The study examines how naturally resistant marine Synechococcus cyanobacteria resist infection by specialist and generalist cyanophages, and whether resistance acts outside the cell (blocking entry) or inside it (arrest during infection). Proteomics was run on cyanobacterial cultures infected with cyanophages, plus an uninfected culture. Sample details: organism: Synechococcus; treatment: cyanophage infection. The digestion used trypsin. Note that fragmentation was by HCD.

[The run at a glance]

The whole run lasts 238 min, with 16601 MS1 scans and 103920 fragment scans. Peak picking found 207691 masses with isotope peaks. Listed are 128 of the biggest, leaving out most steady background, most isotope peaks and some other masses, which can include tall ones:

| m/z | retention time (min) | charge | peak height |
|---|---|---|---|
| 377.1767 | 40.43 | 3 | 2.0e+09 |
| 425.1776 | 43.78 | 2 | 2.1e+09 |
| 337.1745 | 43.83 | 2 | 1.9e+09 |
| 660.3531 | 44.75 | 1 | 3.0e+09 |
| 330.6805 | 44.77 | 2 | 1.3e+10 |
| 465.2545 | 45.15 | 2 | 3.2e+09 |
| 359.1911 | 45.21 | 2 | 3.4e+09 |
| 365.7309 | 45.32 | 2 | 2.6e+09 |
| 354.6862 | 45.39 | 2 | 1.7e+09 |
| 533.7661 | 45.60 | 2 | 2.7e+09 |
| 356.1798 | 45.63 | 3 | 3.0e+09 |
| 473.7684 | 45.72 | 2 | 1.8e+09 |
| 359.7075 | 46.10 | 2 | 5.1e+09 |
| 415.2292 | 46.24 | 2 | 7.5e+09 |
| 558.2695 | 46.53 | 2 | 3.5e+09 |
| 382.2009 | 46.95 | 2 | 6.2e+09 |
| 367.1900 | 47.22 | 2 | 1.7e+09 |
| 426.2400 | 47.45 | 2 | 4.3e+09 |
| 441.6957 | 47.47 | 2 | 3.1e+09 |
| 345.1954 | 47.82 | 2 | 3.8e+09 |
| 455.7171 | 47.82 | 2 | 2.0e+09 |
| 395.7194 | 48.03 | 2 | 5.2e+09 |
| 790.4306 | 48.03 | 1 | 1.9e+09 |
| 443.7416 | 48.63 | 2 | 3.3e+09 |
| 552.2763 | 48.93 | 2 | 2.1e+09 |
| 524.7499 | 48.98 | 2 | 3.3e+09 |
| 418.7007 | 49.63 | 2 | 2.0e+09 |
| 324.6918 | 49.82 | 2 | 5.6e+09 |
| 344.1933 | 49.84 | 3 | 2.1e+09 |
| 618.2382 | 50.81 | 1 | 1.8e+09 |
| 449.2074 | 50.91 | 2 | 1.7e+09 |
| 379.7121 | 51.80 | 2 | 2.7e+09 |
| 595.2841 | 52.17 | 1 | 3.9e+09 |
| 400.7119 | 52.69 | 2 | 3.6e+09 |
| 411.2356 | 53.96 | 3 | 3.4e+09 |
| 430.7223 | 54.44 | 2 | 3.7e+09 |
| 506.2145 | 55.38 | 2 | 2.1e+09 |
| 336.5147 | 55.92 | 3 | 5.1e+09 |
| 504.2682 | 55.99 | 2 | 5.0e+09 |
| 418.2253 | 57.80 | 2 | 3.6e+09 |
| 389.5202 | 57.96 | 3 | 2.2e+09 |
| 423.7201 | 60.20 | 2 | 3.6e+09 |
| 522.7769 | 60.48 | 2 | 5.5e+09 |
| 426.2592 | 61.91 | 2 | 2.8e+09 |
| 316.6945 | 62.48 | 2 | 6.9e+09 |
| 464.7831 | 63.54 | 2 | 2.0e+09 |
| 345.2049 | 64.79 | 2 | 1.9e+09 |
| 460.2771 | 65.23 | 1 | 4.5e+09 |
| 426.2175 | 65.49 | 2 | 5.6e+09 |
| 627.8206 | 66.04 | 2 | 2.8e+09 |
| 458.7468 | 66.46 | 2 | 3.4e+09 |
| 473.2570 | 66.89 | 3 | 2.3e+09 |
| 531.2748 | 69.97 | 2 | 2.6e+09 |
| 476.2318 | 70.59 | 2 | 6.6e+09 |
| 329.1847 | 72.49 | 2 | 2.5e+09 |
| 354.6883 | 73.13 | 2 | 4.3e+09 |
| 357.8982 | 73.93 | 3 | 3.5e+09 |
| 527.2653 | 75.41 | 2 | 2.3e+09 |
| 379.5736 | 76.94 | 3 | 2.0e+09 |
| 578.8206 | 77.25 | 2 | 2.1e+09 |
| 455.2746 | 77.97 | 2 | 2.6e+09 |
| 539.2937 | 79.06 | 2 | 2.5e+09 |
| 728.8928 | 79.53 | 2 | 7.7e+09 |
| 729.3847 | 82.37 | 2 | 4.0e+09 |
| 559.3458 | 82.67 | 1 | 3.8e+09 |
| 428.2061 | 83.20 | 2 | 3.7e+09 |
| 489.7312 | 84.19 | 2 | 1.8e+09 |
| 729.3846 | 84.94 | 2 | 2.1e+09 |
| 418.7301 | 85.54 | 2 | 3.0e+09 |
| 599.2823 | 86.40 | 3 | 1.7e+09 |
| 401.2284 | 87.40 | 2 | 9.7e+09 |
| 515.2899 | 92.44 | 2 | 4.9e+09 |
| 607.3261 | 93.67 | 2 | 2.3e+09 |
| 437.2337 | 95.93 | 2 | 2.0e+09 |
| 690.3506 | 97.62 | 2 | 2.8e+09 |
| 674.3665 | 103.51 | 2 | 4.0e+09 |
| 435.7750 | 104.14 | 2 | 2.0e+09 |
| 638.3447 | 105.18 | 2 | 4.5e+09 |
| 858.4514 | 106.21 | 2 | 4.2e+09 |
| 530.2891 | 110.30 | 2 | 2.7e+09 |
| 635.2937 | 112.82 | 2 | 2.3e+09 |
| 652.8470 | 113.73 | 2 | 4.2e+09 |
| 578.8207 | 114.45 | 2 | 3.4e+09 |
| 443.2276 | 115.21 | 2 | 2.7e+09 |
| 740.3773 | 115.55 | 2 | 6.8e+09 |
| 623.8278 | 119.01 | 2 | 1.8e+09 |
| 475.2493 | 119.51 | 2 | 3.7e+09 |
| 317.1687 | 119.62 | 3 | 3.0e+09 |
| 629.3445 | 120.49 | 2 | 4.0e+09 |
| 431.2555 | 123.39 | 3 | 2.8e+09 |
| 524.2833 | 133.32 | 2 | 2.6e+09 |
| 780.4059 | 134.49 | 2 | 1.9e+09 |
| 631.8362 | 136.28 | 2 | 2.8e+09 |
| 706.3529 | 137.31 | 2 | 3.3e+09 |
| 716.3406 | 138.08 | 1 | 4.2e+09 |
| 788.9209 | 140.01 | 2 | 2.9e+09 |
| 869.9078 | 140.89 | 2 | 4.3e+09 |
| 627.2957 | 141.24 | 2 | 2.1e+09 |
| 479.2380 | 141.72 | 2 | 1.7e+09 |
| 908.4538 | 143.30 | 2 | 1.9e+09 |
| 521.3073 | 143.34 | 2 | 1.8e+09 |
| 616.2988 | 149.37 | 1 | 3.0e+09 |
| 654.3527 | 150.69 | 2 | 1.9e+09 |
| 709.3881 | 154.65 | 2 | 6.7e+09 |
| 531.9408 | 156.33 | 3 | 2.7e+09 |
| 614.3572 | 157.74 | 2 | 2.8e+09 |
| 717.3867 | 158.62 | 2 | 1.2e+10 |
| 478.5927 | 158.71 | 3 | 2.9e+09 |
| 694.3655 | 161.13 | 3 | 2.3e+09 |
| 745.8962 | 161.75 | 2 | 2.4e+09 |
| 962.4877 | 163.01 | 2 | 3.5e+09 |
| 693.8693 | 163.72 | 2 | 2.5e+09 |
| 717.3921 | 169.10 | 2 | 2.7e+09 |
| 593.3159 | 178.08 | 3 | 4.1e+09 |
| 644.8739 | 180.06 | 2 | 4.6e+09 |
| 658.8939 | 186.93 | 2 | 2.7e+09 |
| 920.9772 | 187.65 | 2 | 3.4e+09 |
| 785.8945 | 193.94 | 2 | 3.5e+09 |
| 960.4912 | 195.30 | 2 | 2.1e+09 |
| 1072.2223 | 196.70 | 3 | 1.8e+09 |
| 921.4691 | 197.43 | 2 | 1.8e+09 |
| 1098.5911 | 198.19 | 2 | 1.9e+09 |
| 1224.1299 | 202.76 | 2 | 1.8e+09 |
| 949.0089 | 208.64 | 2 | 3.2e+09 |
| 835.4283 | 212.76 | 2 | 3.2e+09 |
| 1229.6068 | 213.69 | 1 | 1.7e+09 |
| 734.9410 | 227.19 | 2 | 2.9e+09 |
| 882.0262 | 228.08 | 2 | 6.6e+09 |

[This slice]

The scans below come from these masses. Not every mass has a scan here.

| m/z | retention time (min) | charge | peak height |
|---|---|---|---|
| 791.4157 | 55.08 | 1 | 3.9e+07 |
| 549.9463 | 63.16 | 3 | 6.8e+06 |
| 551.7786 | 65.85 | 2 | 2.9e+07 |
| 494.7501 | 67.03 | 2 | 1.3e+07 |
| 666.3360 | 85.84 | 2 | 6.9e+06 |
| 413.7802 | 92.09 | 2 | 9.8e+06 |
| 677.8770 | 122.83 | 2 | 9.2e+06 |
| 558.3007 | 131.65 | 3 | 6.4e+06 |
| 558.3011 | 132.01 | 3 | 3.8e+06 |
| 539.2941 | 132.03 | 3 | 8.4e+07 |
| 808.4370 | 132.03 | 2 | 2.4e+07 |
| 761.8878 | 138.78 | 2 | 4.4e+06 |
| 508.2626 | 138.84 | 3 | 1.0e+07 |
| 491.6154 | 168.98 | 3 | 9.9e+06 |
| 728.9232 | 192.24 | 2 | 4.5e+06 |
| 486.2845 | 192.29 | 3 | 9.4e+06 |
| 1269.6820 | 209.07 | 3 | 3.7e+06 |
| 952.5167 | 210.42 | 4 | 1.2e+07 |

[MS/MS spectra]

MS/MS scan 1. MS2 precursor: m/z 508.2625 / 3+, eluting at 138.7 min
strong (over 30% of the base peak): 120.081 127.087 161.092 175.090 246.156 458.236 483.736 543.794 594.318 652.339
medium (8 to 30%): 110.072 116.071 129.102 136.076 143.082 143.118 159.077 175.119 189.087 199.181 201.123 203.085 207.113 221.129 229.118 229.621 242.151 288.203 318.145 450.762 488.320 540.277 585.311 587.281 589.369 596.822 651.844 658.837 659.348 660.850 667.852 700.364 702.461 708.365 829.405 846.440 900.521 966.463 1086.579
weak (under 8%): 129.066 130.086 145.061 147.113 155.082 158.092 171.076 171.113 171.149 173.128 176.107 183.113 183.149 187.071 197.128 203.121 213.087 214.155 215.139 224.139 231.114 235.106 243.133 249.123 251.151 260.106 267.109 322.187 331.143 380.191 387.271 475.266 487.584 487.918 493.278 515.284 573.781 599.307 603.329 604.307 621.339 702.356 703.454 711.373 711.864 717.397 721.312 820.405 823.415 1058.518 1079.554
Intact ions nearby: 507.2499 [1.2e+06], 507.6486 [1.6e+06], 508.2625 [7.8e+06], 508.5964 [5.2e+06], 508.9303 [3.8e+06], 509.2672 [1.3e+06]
Match: AMQLIHELEPDAR (prob. 99%)
Marked peaks: 175.119 = y1; 246.156 = y2; 458.236 = y4; 229.621 = y4^2+; 587.281 = y5; 700.364 = y6; 829.405 = y7; 966.463 = y8; 483.736 = y8^2+; 1079.554 = y9; 540.277 = y9^2+; 596.822 = y10^2+; 660.850 = y11^2+; 203.085 = b2; 331.143 = b3; 823.415 = b7; 158.092 = y1-NH3; 651.844 = y11-H2O^2+; 652.339 = y11-NH3^2+; 175.090 = a2; 380.191 = IHE internal; 493.278 = LIHE internal; 110.072 = imm. H

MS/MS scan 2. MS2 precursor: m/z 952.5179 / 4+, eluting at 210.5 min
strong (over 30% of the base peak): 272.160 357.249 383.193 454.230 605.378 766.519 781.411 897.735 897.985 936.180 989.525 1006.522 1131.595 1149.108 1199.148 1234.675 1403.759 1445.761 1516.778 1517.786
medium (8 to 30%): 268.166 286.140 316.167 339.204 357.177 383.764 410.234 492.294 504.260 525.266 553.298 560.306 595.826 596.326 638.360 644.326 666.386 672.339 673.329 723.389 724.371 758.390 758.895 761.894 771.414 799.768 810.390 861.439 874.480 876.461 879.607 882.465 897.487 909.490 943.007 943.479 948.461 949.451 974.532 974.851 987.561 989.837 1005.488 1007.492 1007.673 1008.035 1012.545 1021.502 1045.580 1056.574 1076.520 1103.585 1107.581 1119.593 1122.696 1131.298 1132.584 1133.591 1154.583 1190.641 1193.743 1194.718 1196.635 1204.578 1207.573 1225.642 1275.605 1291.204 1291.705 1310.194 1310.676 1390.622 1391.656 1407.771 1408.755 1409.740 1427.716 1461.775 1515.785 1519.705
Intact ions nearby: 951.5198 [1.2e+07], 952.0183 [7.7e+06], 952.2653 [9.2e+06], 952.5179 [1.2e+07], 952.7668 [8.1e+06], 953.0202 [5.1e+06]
Match: AFPVADAVLDPQLAPASKPEFGDFQAN(deam)GALPLAKPLK at M+2 (prob. 90%)
Marked peaks: 357.249 = y3; 766.519 = y7; 383.764 = y7^2+; 879.607 = y8; 1007.673 = y10; 1122.696 = y11; 1193.743 = y12; 1199.148 = y23^2+; 799.768 = y23^3+; 1234.675 = y24^2+; 1291.204 = y25^2+; 1403.759 = y27^2+; 936.180 = y27^3+; 974.532 = y28^3+; 897.487 = y35^4+; 316.167 = b3; 672.339 = b7; 771.414 = b8; 1408.755 = b14; 1190.641 = y23-NH3^2+; 1225.642 = y24-H2O^2+; 268.166 = PVA internal; 286.140 = VAD internal; 339.204 = PQL internal; 357.177 = VADA internal; 383.193 = PVAD internal; 454.230 = LDPQ internal; 553.298 = PVADAV internal; 897.735 = y35^4+ iso1; 897.985 = y35^4+ iso2; 1291.705 = y25^2+ iso1

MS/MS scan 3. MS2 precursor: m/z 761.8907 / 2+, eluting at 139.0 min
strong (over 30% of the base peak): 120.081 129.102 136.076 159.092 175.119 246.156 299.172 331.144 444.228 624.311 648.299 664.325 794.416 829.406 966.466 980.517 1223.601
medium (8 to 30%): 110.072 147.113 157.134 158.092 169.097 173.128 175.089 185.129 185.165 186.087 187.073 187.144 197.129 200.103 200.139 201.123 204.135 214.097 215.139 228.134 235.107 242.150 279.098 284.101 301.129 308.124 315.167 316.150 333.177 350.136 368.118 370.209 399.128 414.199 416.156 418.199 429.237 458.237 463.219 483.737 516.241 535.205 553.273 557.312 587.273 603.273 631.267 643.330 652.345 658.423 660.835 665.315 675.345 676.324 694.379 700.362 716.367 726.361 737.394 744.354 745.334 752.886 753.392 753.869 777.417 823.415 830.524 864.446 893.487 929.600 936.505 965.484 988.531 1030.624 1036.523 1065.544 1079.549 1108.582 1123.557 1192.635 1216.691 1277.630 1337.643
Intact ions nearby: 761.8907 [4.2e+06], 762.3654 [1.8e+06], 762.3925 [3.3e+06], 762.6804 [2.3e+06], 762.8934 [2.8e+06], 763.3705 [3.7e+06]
The same neutral mass as scan 1, in a different charge state and at about the same time. Shared peaks include that scan's y1, y2, y4, y6, y7, y8, y8^2+ and y9.
Match: AMQLIHELEPDAR (prob. 99%)
Marked peaks: 175.119 = y1; 246.156 = y2; 458.237 = y4; 700.362 = y6; 829.406 = y7; 966.466 = y8; 483.737 = y8^2+; 1079.549 = y9; 1192.635 = y10; 331.144 = b3; 444.228 = b4; 557.312 = b5; 823.415 = b7; 936.505 = b8; 1065.544 = b9; 1277.630 = b11; 158.092 = y1-NH3; 175.089 = a2; 752.886 = precursor-H2O^2+; 110.072 = imm. H; 753.392 = precursor-H2O^2+ iso1
Likely also present: WNDQSVGIASGSFR (2+, m/z 762.37): 301.129 = b2; 416.156 = b3; 553.273 = y5; 624.311 = y6; 737.394 = y7; 794.416 = y8; 893.487 = y9; 980.517 = y10; 1108.582 = y11; 1223.601 = y12; 1337.643 = y13

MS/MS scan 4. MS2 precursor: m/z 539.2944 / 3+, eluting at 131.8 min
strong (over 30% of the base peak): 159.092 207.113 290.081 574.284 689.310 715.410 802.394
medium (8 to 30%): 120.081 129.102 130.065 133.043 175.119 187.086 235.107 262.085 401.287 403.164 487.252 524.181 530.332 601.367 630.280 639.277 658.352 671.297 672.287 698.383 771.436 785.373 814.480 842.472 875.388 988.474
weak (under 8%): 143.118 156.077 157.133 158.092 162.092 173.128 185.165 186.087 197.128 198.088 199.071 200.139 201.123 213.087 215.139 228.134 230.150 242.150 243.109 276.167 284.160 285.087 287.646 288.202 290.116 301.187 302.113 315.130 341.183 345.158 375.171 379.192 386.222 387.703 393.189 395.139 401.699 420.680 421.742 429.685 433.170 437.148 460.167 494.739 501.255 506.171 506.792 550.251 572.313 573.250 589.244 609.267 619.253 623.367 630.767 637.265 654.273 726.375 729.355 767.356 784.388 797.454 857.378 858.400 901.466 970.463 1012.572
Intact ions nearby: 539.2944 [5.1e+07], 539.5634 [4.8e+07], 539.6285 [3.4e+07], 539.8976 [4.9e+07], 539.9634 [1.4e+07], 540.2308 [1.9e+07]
Match: TKDTENLVNAELLR (prob. 99%)
Marked peaks: 175.119 = y1; 288.202 = y2; 401.287 = y3; 530.332 = y4; 601.367 = y5; 301.187 = y5^2+; 715.410 = y6; 814.480 = y7; 230.150 = b2; 689.310 = b6; 345.158 = b6^2+; 802.394 = b7; 401.699 = b7^2+; 901.466 = b8; 158.092 = y1-NH3; 698.383 = y6-NH3; 797.454 = y7-NH3; 671.297 = b6-H2O; 672.287 = b6-NH3; 784.388 = b7-H2O; 785.373 = b7-NH3; 393.189 = b7-NH3^2+; 315.130 = NAE internal; 460.167 = DTEN internal

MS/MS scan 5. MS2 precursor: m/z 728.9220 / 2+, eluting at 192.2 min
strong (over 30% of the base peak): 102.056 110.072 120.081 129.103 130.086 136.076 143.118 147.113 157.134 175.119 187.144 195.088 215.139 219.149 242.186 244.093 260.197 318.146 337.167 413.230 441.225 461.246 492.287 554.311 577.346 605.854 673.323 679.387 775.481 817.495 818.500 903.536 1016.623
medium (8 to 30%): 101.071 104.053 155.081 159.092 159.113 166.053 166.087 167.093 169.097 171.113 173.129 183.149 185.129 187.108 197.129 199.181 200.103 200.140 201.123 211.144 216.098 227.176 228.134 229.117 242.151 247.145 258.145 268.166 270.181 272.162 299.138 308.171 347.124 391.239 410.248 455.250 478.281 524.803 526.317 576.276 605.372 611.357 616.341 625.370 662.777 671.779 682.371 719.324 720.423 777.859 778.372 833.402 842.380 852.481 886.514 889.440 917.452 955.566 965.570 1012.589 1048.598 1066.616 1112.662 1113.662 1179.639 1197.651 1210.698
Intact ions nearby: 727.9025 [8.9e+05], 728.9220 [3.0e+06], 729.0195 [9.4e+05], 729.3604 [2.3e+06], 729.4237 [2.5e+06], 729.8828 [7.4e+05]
Match: VFGHLQGLLTMIK (prob. 99%)
Marked peaks: 147.113 = y1; 260.197 = y2; 391.239 = y3; 492.287 = y4; 605.372 = y5; 775.481 = y7; 903.536 = y8; 1016.623 = y9; 577.346 = y10^2+; 1210.698 = y11; 605.854 = y11^2+; 679.387 = y12^2+; 247.145 = b2; 441.225 = b4; 554.311 = b5; 682.371 = b6; 852.481 = b8; 965.570 = b9; 1066.616 = b10; 1197.651 = b11; 129.103 = y1-H2O; 130.086 = y1-NH3; 242.186 = y2-H2O; 886.514 = y8-NH3; 1048.598 = b10-H2O; 524.803 = b10-H2O^2+; 1179.639 = b11-H2O; 219.149 = a2; 413.230 = a4; 526.317 = a5; 308.171 = GHL internal; 101.071 = imm. Q; 104.053 = imm. M; 110.072 = imm. H; 120.081 = imm. F

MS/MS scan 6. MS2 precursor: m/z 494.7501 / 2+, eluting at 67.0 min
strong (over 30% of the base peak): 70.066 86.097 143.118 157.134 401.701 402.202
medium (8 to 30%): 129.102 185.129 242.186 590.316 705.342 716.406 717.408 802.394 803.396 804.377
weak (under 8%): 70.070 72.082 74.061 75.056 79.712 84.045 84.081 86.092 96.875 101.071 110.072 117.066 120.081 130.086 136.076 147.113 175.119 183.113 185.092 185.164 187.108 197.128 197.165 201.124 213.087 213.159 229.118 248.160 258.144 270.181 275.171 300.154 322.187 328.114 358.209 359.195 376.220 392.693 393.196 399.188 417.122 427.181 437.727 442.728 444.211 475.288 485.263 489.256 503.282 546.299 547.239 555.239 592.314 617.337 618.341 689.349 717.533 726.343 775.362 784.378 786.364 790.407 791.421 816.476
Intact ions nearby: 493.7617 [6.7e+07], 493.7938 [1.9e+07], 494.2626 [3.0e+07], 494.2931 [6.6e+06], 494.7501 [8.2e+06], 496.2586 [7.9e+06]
Match: ALDGEDIQK (prob. 98%)
Marked peaks: 147.113 = y1; 275.171 = y2; 503.282 = y4; 689.349 = y6; 804.377 = y7; 185.129 = b2; 300.154 = b3; 129.102 = y1-H2O; 130.086 = y1-NH3; 258.144 = y2-NH3; 485.263 = y4-H2O; 786.364 = y7-H2O; 157.134 = a2; 84.045 = imm. E-H2O; 84.081 = imm. K-NH3; 86.097 = imm. L/I; 101.071 = imm. Q

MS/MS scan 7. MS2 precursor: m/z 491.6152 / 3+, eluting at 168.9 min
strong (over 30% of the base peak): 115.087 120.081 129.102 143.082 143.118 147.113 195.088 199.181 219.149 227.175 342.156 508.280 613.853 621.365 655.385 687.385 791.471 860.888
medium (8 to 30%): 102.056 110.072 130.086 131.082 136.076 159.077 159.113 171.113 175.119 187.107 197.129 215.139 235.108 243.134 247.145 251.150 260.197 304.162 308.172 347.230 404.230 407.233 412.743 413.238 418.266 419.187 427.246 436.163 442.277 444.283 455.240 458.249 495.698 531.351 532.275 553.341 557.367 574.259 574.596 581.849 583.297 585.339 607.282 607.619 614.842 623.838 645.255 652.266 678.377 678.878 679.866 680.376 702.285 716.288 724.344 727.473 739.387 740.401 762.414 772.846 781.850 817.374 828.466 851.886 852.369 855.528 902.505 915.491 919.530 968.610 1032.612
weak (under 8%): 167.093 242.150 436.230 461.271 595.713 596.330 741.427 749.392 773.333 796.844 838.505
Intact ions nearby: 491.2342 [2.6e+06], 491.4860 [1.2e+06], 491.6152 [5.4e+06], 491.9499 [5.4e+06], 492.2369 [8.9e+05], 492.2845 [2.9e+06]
Against scan 5, this peptide measures about 15.99 Da heavier. Shared peaks include that scan's b2, y1 and y2. Moved by the same mass: that scan's y3 to 407.233, y4 to 508.280, y5 to 621.365, y7 to 791.471, y8 to 919.530.
Match: VFGHLQGLLTM(ox)IK (prob. 99%)
Marked peaks: 147.113 = y1; 260.197 = y2; 407.233 = y3; 508.280 = y4; 621.365 = y5; 791.471 = y7; 919.530 = y8; 1032.612 = y9; 585.339 = y10^2+; 613.853 = y11^2+; 687.385 = y12^2+; 247.145 = b2; 739.387 = b7; 129.102 = y1-H2O; 130.086 = y1-NH3; 444.283 = y4-CH4SO; 557.367 = y5-CH4SO; 727.473 = y7-CH4SO; 855.528 = y8-CH4SO; 902.505 = y8-NH3; 968.610 = y9-CH4SO; 553.341 = y10-CH4SO^2+; 581.849 = y11-CH4SO^2+; 655.385 = y12-CH4SO^2+; 678.377 = y12-H2O^2+; 678.878 = y12-NH3^2+; 219.149 = a2; 308.172 = GHL internal; 342.156 = FGH internal; 436.230 = GHLQ internal; 455.240 = FGHL internal; 110.072 = imm. H; 120.081 = imm. F

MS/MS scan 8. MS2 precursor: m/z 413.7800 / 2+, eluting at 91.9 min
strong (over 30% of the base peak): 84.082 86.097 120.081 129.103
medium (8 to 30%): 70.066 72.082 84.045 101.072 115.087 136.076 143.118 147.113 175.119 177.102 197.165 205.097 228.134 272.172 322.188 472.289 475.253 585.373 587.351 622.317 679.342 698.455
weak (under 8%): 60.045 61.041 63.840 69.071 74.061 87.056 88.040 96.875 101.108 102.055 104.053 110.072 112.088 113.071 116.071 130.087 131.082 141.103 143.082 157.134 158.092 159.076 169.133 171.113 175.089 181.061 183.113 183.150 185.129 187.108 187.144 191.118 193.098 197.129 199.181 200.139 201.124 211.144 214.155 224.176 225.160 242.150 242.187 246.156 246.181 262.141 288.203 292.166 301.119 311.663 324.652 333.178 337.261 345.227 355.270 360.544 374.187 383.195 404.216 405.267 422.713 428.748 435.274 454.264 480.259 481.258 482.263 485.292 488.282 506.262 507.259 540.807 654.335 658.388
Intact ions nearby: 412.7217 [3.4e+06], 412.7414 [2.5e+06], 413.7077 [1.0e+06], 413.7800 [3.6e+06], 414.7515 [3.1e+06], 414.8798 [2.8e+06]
Match: KLLPSLR (prob. 95%)
Marked peaks: 175.119 = y1; 288.203 = y2; 472.289 = y4; 585.373 = y5; 698.455 = y6; 242.187 = b2; 355.270 = b3; 158.092 = y1-NH3; 228.134 = y4-NH3^2+; 224.176 = b2-H2O; 225.160 = b2-NH3; 337.261 = b3-H2O; 101.108 = a1; 405.267 = precursor-NH3^2+; 60.045 = imm. S; 70.066 = imm. P; 84.082 = imm. K-NH3; 86.097 = imm. L/I; 112.088 = imm. R-NH3

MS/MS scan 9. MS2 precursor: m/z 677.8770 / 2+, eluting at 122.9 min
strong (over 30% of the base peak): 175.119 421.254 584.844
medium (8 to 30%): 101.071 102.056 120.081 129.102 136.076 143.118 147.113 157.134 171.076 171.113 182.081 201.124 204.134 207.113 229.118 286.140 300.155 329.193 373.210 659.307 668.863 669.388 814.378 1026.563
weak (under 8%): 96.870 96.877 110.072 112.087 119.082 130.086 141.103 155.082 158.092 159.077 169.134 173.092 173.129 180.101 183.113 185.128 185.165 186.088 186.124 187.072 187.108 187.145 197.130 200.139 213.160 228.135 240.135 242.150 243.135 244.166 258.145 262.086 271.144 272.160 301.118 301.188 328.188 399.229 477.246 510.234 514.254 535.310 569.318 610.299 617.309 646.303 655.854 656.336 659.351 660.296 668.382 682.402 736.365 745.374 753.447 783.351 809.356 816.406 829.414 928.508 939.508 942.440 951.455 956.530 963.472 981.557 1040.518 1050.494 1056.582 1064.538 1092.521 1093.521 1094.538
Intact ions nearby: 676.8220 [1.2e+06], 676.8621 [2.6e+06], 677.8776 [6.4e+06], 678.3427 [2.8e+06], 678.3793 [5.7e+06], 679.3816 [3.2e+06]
Match: ADVLDAALTRPGR (prob. 99%)
Marked peaks: 175.119 = y1; 329.193 = y3; 421.254 = y8^2+; 956.530 = y9; 535.310 = y10^2+; 584.844 = y11^2+; 187.072 = b2; 286.140 = b3; 399.229 = b4; 514.254 = b5; 1026.563 = b10; 158.092 = y1-NH3; 569.318 = y5-NH3; 682.402 = y6-NH3; 939.508 = y9-NH3; 159.077 = a2; 258.145 = a3; 300.155 = LDA internal; 328.188 = DVL internal; 112.087 = imm. R-NH3

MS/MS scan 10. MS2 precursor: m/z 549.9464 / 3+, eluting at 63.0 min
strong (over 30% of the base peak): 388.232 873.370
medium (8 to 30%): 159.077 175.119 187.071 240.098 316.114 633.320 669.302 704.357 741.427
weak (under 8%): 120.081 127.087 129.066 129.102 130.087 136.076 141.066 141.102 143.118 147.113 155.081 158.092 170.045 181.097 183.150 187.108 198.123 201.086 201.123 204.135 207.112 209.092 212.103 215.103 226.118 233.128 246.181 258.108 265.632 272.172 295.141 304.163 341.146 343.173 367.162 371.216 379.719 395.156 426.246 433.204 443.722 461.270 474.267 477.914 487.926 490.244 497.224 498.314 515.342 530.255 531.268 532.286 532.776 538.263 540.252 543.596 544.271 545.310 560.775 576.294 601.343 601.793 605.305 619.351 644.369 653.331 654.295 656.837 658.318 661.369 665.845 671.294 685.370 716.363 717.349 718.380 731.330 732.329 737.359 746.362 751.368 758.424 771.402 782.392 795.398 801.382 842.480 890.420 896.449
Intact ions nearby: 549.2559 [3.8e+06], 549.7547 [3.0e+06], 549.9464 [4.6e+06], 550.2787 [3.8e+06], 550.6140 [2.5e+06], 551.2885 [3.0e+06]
Match: GERPSGSSDPYALRR (prob. 90%)
Marked peaks: 175.119 = y1; 515.342 = y4; 388.232 = y6^2+; 532.776 = y9^2+; 653.331 = y12^2+; 487.926 = y13^3+; 187.071 = b2; 343.173 = b3; 873.370 = b9; 737.359 = b14^2+; 158.092 = y1-NH3; 498.314 = y4-NH3; 758.424 = y6-NH3; 379.719 = y6-NH3^2+; 212.103 = b4-NH3^2+; 159.077 = a2; 544.271 = precursor-NH3^3+; 601.343 = PYALR internal; 136.076 = imm. Y

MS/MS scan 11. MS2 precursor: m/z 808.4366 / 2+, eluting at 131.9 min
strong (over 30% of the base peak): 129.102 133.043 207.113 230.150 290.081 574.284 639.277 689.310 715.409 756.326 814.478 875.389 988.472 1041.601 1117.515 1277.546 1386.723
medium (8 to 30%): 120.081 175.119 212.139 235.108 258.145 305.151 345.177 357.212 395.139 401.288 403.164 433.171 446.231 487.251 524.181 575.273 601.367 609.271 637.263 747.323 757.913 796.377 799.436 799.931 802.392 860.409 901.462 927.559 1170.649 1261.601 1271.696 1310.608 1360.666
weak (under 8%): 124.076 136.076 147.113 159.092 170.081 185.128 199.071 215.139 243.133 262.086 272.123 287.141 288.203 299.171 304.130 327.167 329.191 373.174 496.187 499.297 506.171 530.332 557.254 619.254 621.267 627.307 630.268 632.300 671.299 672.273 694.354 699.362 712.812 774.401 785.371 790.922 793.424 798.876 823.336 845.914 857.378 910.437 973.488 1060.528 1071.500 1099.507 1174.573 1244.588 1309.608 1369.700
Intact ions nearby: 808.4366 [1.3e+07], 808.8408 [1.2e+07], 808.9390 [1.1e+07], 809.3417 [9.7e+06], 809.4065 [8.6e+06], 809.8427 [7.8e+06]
The same neutral mass as scan 4, in a different charge state and at about the same time. The peaks in common include scan 4's b8, y1, y2, y3, y4, y5, y6 and y7.
Match: TKDTENLVNAELLR (prob. 99%)
Marked peaks: 175.119 = y1; 288.203 = y2; 401.288 = y3; 530.332 = y4; 601.367 = y5; 715.409 = y6; 814.478 = y7; 927.559 = y8; 1041.601 = y9; 1170.649 = y10; 1271.696 = y11; 1386.723 = y12; 757.913 = y13^2+; 230.150 = b2; 345.177 = b3; 575.273 = b5; 689.310 = b6; 802.392 = b7; 901.462 = b8; 1369.700 = y12-NH3; 212.139 = b2-H2O; 327.167 = b3-H2O; 557.254 = b5-H2O; 671.299 = b6-H2O; 785.371 = b7-NH3; 774.401 = a7; 799.436 = precursor-H2O^2+; 799.931 = precursor-NH3^2+

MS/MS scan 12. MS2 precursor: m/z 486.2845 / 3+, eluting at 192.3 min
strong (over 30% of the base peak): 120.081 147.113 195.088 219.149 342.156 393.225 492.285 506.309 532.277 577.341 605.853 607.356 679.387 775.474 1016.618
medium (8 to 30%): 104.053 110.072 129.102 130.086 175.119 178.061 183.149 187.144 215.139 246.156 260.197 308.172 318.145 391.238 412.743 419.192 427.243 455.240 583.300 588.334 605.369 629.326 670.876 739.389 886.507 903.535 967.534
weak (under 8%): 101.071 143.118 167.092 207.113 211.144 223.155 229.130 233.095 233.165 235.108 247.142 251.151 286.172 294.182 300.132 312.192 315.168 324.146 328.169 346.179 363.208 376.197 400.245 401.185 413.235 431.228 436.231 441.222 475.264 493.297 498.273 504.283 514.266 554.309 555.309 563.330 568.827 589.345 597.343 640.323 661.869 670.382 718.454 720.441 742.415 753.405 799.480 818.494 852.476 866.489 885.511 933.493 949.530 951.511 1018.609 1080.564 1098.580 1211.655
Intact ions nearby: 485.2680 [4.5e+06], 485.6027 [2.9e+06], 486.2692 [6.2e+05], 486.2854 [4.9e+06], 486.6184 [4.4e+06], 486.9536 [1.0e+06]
The same neutral mass as scan 5, at another charge and at about the same time. Recurring here: that scan's y4, y5, y7, y8, y9, y10^2+, y11^2+ and y12^2+.
Match: VFGHLQGLLTMIK (prob. 99%)
Marked peaks: 147.113 = y1; 260.197 = y2; 391.238 = y3; 492.285 = y4; 605.369 = y5; 718.454 = y6; 775.474 = y7; 903.535 = y8; 1016.618 = y9; 577.341 = y10^2+; 605.853 = y11^2+; 679.387 = y12^2+; 247.142 = b2; 441.222 = b4; 554.309 = b5; 739.389 = b7; 852.476 = b8; 129.102 = y1-H2O; 130.086 = y1-NH3; 294.182 = y5-H2O^2+; 886.507 = y8-NH3; 568.827 = y10-NH3^2+; 597.343 = y11-NH3^2+; 670.382 = y12-H2O^2+; 670.876 = y12-NH3^2+; 229.130 = b2-H2O; 219.149 = a2; 167.092 = GH-CO internal; 187.144 = LT-CO internal; 195.088 = GH internal; 215.139 = LT internal; 223.155 = HL-CO internal; 233.095 = TM internal; 251.151 = HL internal; 308.172 = GHL internal; 328.169 = LTM-H2O internal; 342.156 = FGH internal; 346.179 = LTM internal; 436.231 = GHLQ internal; 455.240 = FGHL internal; 101.071 = imm. Q; 104.053 = imm. M; 110.072 = imm. H; 120.081 = imm. F

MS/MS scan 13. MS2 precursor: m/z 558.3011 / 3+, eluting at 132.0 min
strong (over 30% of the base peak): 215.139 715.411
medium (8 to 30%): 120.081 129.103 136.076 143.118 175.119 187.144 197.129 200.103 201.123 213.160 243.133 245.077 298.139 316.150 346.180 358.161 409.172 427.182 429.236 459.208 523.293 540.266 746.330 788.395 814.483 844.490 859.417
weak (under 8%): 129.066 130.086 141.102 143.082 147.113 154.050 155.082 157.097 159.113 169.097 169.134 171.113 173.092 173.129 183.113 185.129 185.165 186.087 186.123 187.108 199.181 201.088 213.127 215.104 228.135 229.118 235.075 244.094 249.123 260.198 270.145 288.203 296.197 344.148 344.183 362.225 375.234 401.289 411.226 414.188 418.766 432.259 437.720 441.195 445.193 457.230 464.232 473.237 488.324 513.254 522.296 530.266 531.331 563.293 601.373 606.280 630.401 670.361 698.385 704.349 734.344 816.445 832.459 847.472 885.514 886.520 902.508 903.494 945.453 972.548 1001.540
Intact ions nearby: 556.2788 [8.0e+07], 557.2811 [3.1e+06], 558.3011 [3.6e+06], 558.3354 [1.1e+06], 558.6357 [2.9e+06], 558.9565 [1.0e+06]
Match: (cam)-TKDTENLVNAELLR (prob. 20%); else TK(cam)DTENLVNAELLR (prob. 10%); else something unlisted (prob. 70%)
The peaks do not settle the modification site.
Marked peaks for the first candidate: 175.119 = y1; 288.203 = y2; 401.289 = y3; 601.373 = y5; 715.411 = y6; 814.483 = y7; 746.330 = b6; 859.417 = b7; 698.385 = y6-NH3; 270.145 = b2-NH3

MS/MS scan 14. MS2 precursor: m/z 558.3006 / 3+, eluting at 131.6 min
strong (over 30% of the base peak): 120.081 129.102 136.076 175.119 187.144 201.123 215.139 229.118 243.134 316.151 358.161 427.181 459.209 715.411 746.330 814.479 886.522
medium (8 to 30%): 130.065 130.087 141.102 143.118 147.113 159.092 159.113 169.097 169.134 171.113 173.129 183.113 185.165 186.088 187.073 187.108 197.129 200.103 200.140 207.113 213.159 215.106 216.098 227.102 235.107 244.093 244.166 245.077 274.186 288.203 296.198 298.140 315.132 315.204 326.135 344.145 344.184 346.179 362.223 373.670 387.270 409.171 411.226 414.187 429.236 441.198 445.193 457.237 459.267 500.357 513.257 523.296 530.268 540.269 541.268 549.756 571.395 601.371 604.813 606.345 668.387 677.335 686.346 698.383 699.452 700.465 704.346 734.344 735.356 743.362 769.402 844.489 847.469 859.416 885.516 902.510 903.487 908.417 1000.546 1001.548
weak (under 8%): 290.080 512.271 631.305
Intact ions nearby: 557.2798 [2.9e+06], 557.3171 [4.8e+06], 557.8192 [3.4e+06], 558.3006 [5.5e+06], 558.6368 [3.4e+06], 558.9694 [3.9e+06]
Match: (cam)-TKDTENLVNAELLR (prob. 15%); else TK(cam)DTENLVNAELLR (prob. 10%); else something unlisted (prob. 75%)
The peaks do not settle the modification site.
Marked peaks for the first candidate: 175.119 = y1; 288.203 = y2; 601.371 = y5; 715.411 = y6; 814.479 = y7; 746.330 = b6; 373.670 = b6^2+; 859.416 = b7; 698.383 = y6-NH3

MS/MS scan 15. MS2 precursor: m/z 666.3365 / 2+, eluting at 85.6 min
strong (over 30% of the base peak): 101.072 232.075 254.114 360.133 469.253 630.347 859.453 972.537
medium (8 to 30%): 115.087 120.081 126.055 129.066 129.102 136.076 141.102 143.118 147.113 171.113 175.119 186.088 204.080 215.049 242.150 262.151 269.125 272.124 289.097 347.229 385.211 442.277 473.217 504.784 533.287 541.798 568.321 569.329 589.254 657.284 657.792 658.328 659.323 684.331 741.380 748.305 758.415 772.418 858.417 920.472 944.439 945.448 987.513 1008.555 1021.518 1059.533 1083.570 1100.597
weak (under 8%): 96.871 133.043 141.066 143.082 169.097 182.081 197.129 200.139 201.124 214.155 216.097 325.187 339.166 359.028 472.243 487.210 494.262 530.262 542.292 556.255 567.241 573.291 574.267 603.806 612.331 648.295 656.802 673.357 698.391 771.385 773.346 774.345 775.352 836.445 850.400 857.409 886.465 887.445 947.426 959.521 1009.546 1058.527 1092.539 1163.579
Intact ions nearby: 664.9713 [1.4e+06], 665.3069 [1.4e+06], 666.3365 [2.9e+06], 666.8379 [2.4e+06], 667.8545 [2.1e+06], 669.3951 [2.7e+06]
Match: AC(cam)QLTQPGESLK (prob. 99%)
Marked peaks: 147.113 = y1; 347.229 = y3; 630.347 = y6; 859.453 = y8; 972.537 = y9; 1100.597 = y10; 232.075 = b2; 360.133 = b3; 473.217 = b4; 574.267 = b5; 129.102 = y1-H2O; 612.331 = y6-H2O; 741.380 = y7-NH3; 1083.570 = y10-NH3; 541.798 = y10-H2O^2+; 542.292 = y10-NH3^2+; 556.255 = b5-H2O; 204.080 = a2; 101.072 = imm. Q; 133.043 = imm. C(cam)

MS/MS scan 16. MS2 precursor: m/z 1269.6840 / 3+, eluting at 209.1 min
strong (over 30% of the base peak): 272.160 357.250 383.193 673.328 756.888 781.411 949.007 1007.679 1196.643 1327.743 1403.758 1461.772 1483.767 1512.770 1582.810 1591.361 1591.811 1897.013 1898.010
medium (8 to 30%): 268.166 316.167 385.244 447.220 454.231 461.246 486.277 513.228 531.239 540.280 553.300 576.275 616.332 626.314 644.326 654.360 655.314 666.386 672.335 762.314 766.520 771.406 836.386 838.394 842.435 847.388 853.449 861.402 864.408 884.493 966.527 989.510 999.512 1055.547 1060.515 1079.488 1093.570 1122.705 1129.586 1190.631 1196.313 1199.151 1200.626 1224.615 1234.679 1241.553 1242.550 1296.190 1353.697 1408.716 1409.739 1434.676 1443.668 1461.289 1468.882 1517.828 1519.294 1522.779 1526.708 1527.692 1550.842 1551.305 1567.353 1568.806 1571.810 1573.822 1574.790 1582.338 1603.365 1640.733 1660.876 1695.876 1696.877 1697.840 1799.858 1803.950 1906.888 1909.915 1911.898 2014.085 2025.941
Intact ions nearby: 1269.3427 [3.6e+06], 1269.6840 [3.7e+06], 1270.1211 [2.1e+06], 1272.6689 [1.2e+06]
Match: AFPVADAVLDPQLAPASKPEFGDFQAN(deam)GALPLAKPLK at M+2 (prob. 75%); else something unlisted (prob. 25%)
Marked peaks: 357.250 = y3; 766.520 = y7; 1007.679 = y10; 1122.705 = y11; 1468.882 = y14; 2014.085 = y19; 1199.151 = y23^2+; 1234.679 = y24^2+; 1403.758 = y27^2+; 1461.289 = y28^2+; 1517.828 = y29^2+; 1567.353 = y30^2+; 1695.876 = y33^2+; 1196.313 = y35^3+; 316.167 = b3; 486.277 = b5; 672.335 = b7; 771.406 = b8; 884.493 = b9; 999.512 = b10; 1224.615 = b12; 1568.806 = b31^2+; 1660.876 = b33^2+; 1190.631 = y23-NH3^2+; 1196.643 = a12; 268.166 = PVA internal; 383.193 = PVAD internal; 454.231 = LDPQ internal; 553.300 = PVADAV internal

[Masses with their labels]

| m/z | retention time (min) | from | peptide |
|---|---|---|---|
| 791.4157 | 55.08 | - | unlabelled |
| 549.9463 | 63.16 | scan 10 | GERPSGSSDPYALRR |
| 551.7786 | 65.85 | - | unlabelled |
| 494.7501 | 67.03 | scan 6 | ALDGEDIQK |
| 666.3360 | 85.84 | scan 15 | AC(cam)QLTQPGESLK |
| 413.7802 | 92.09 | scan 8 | KLLPSLR |
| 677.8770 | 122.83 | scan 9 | ADVLDAALTRPGR |
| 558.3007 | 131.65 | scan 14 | (cam)-TKDTENLVNAELLR (only a guess) |
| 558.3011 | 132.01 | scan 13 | (cam)-TKDTENLVNAELLR (only a guess) |
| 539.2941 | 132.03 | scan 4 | TKDTENLVNAELLR |
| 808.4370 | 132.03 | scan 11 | TKDTENLVNAELLR |
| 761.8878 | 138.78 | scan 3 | AMQLIHELEPDAR |
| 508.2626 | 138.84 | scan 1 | AMQLIHELEPDAR |
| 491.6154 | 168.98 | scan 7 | VFGHLQGLLTM(ox)IK |
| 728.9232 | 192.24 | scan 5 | VFGHLQGLLTMIK |
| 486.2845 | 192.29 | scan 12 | VFGHLQGLLTMIK |
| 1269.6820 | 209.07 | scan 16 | AFPVADAVLDPQLAPASKPEFGDFQAN(deam)GALPLAKPLK at M+2 (uncertain) |
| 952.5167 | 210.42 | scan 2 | AFPVADAVLDPQLAPASKPEFGDFQAN(deam)GALPLAKPLK at M+2 |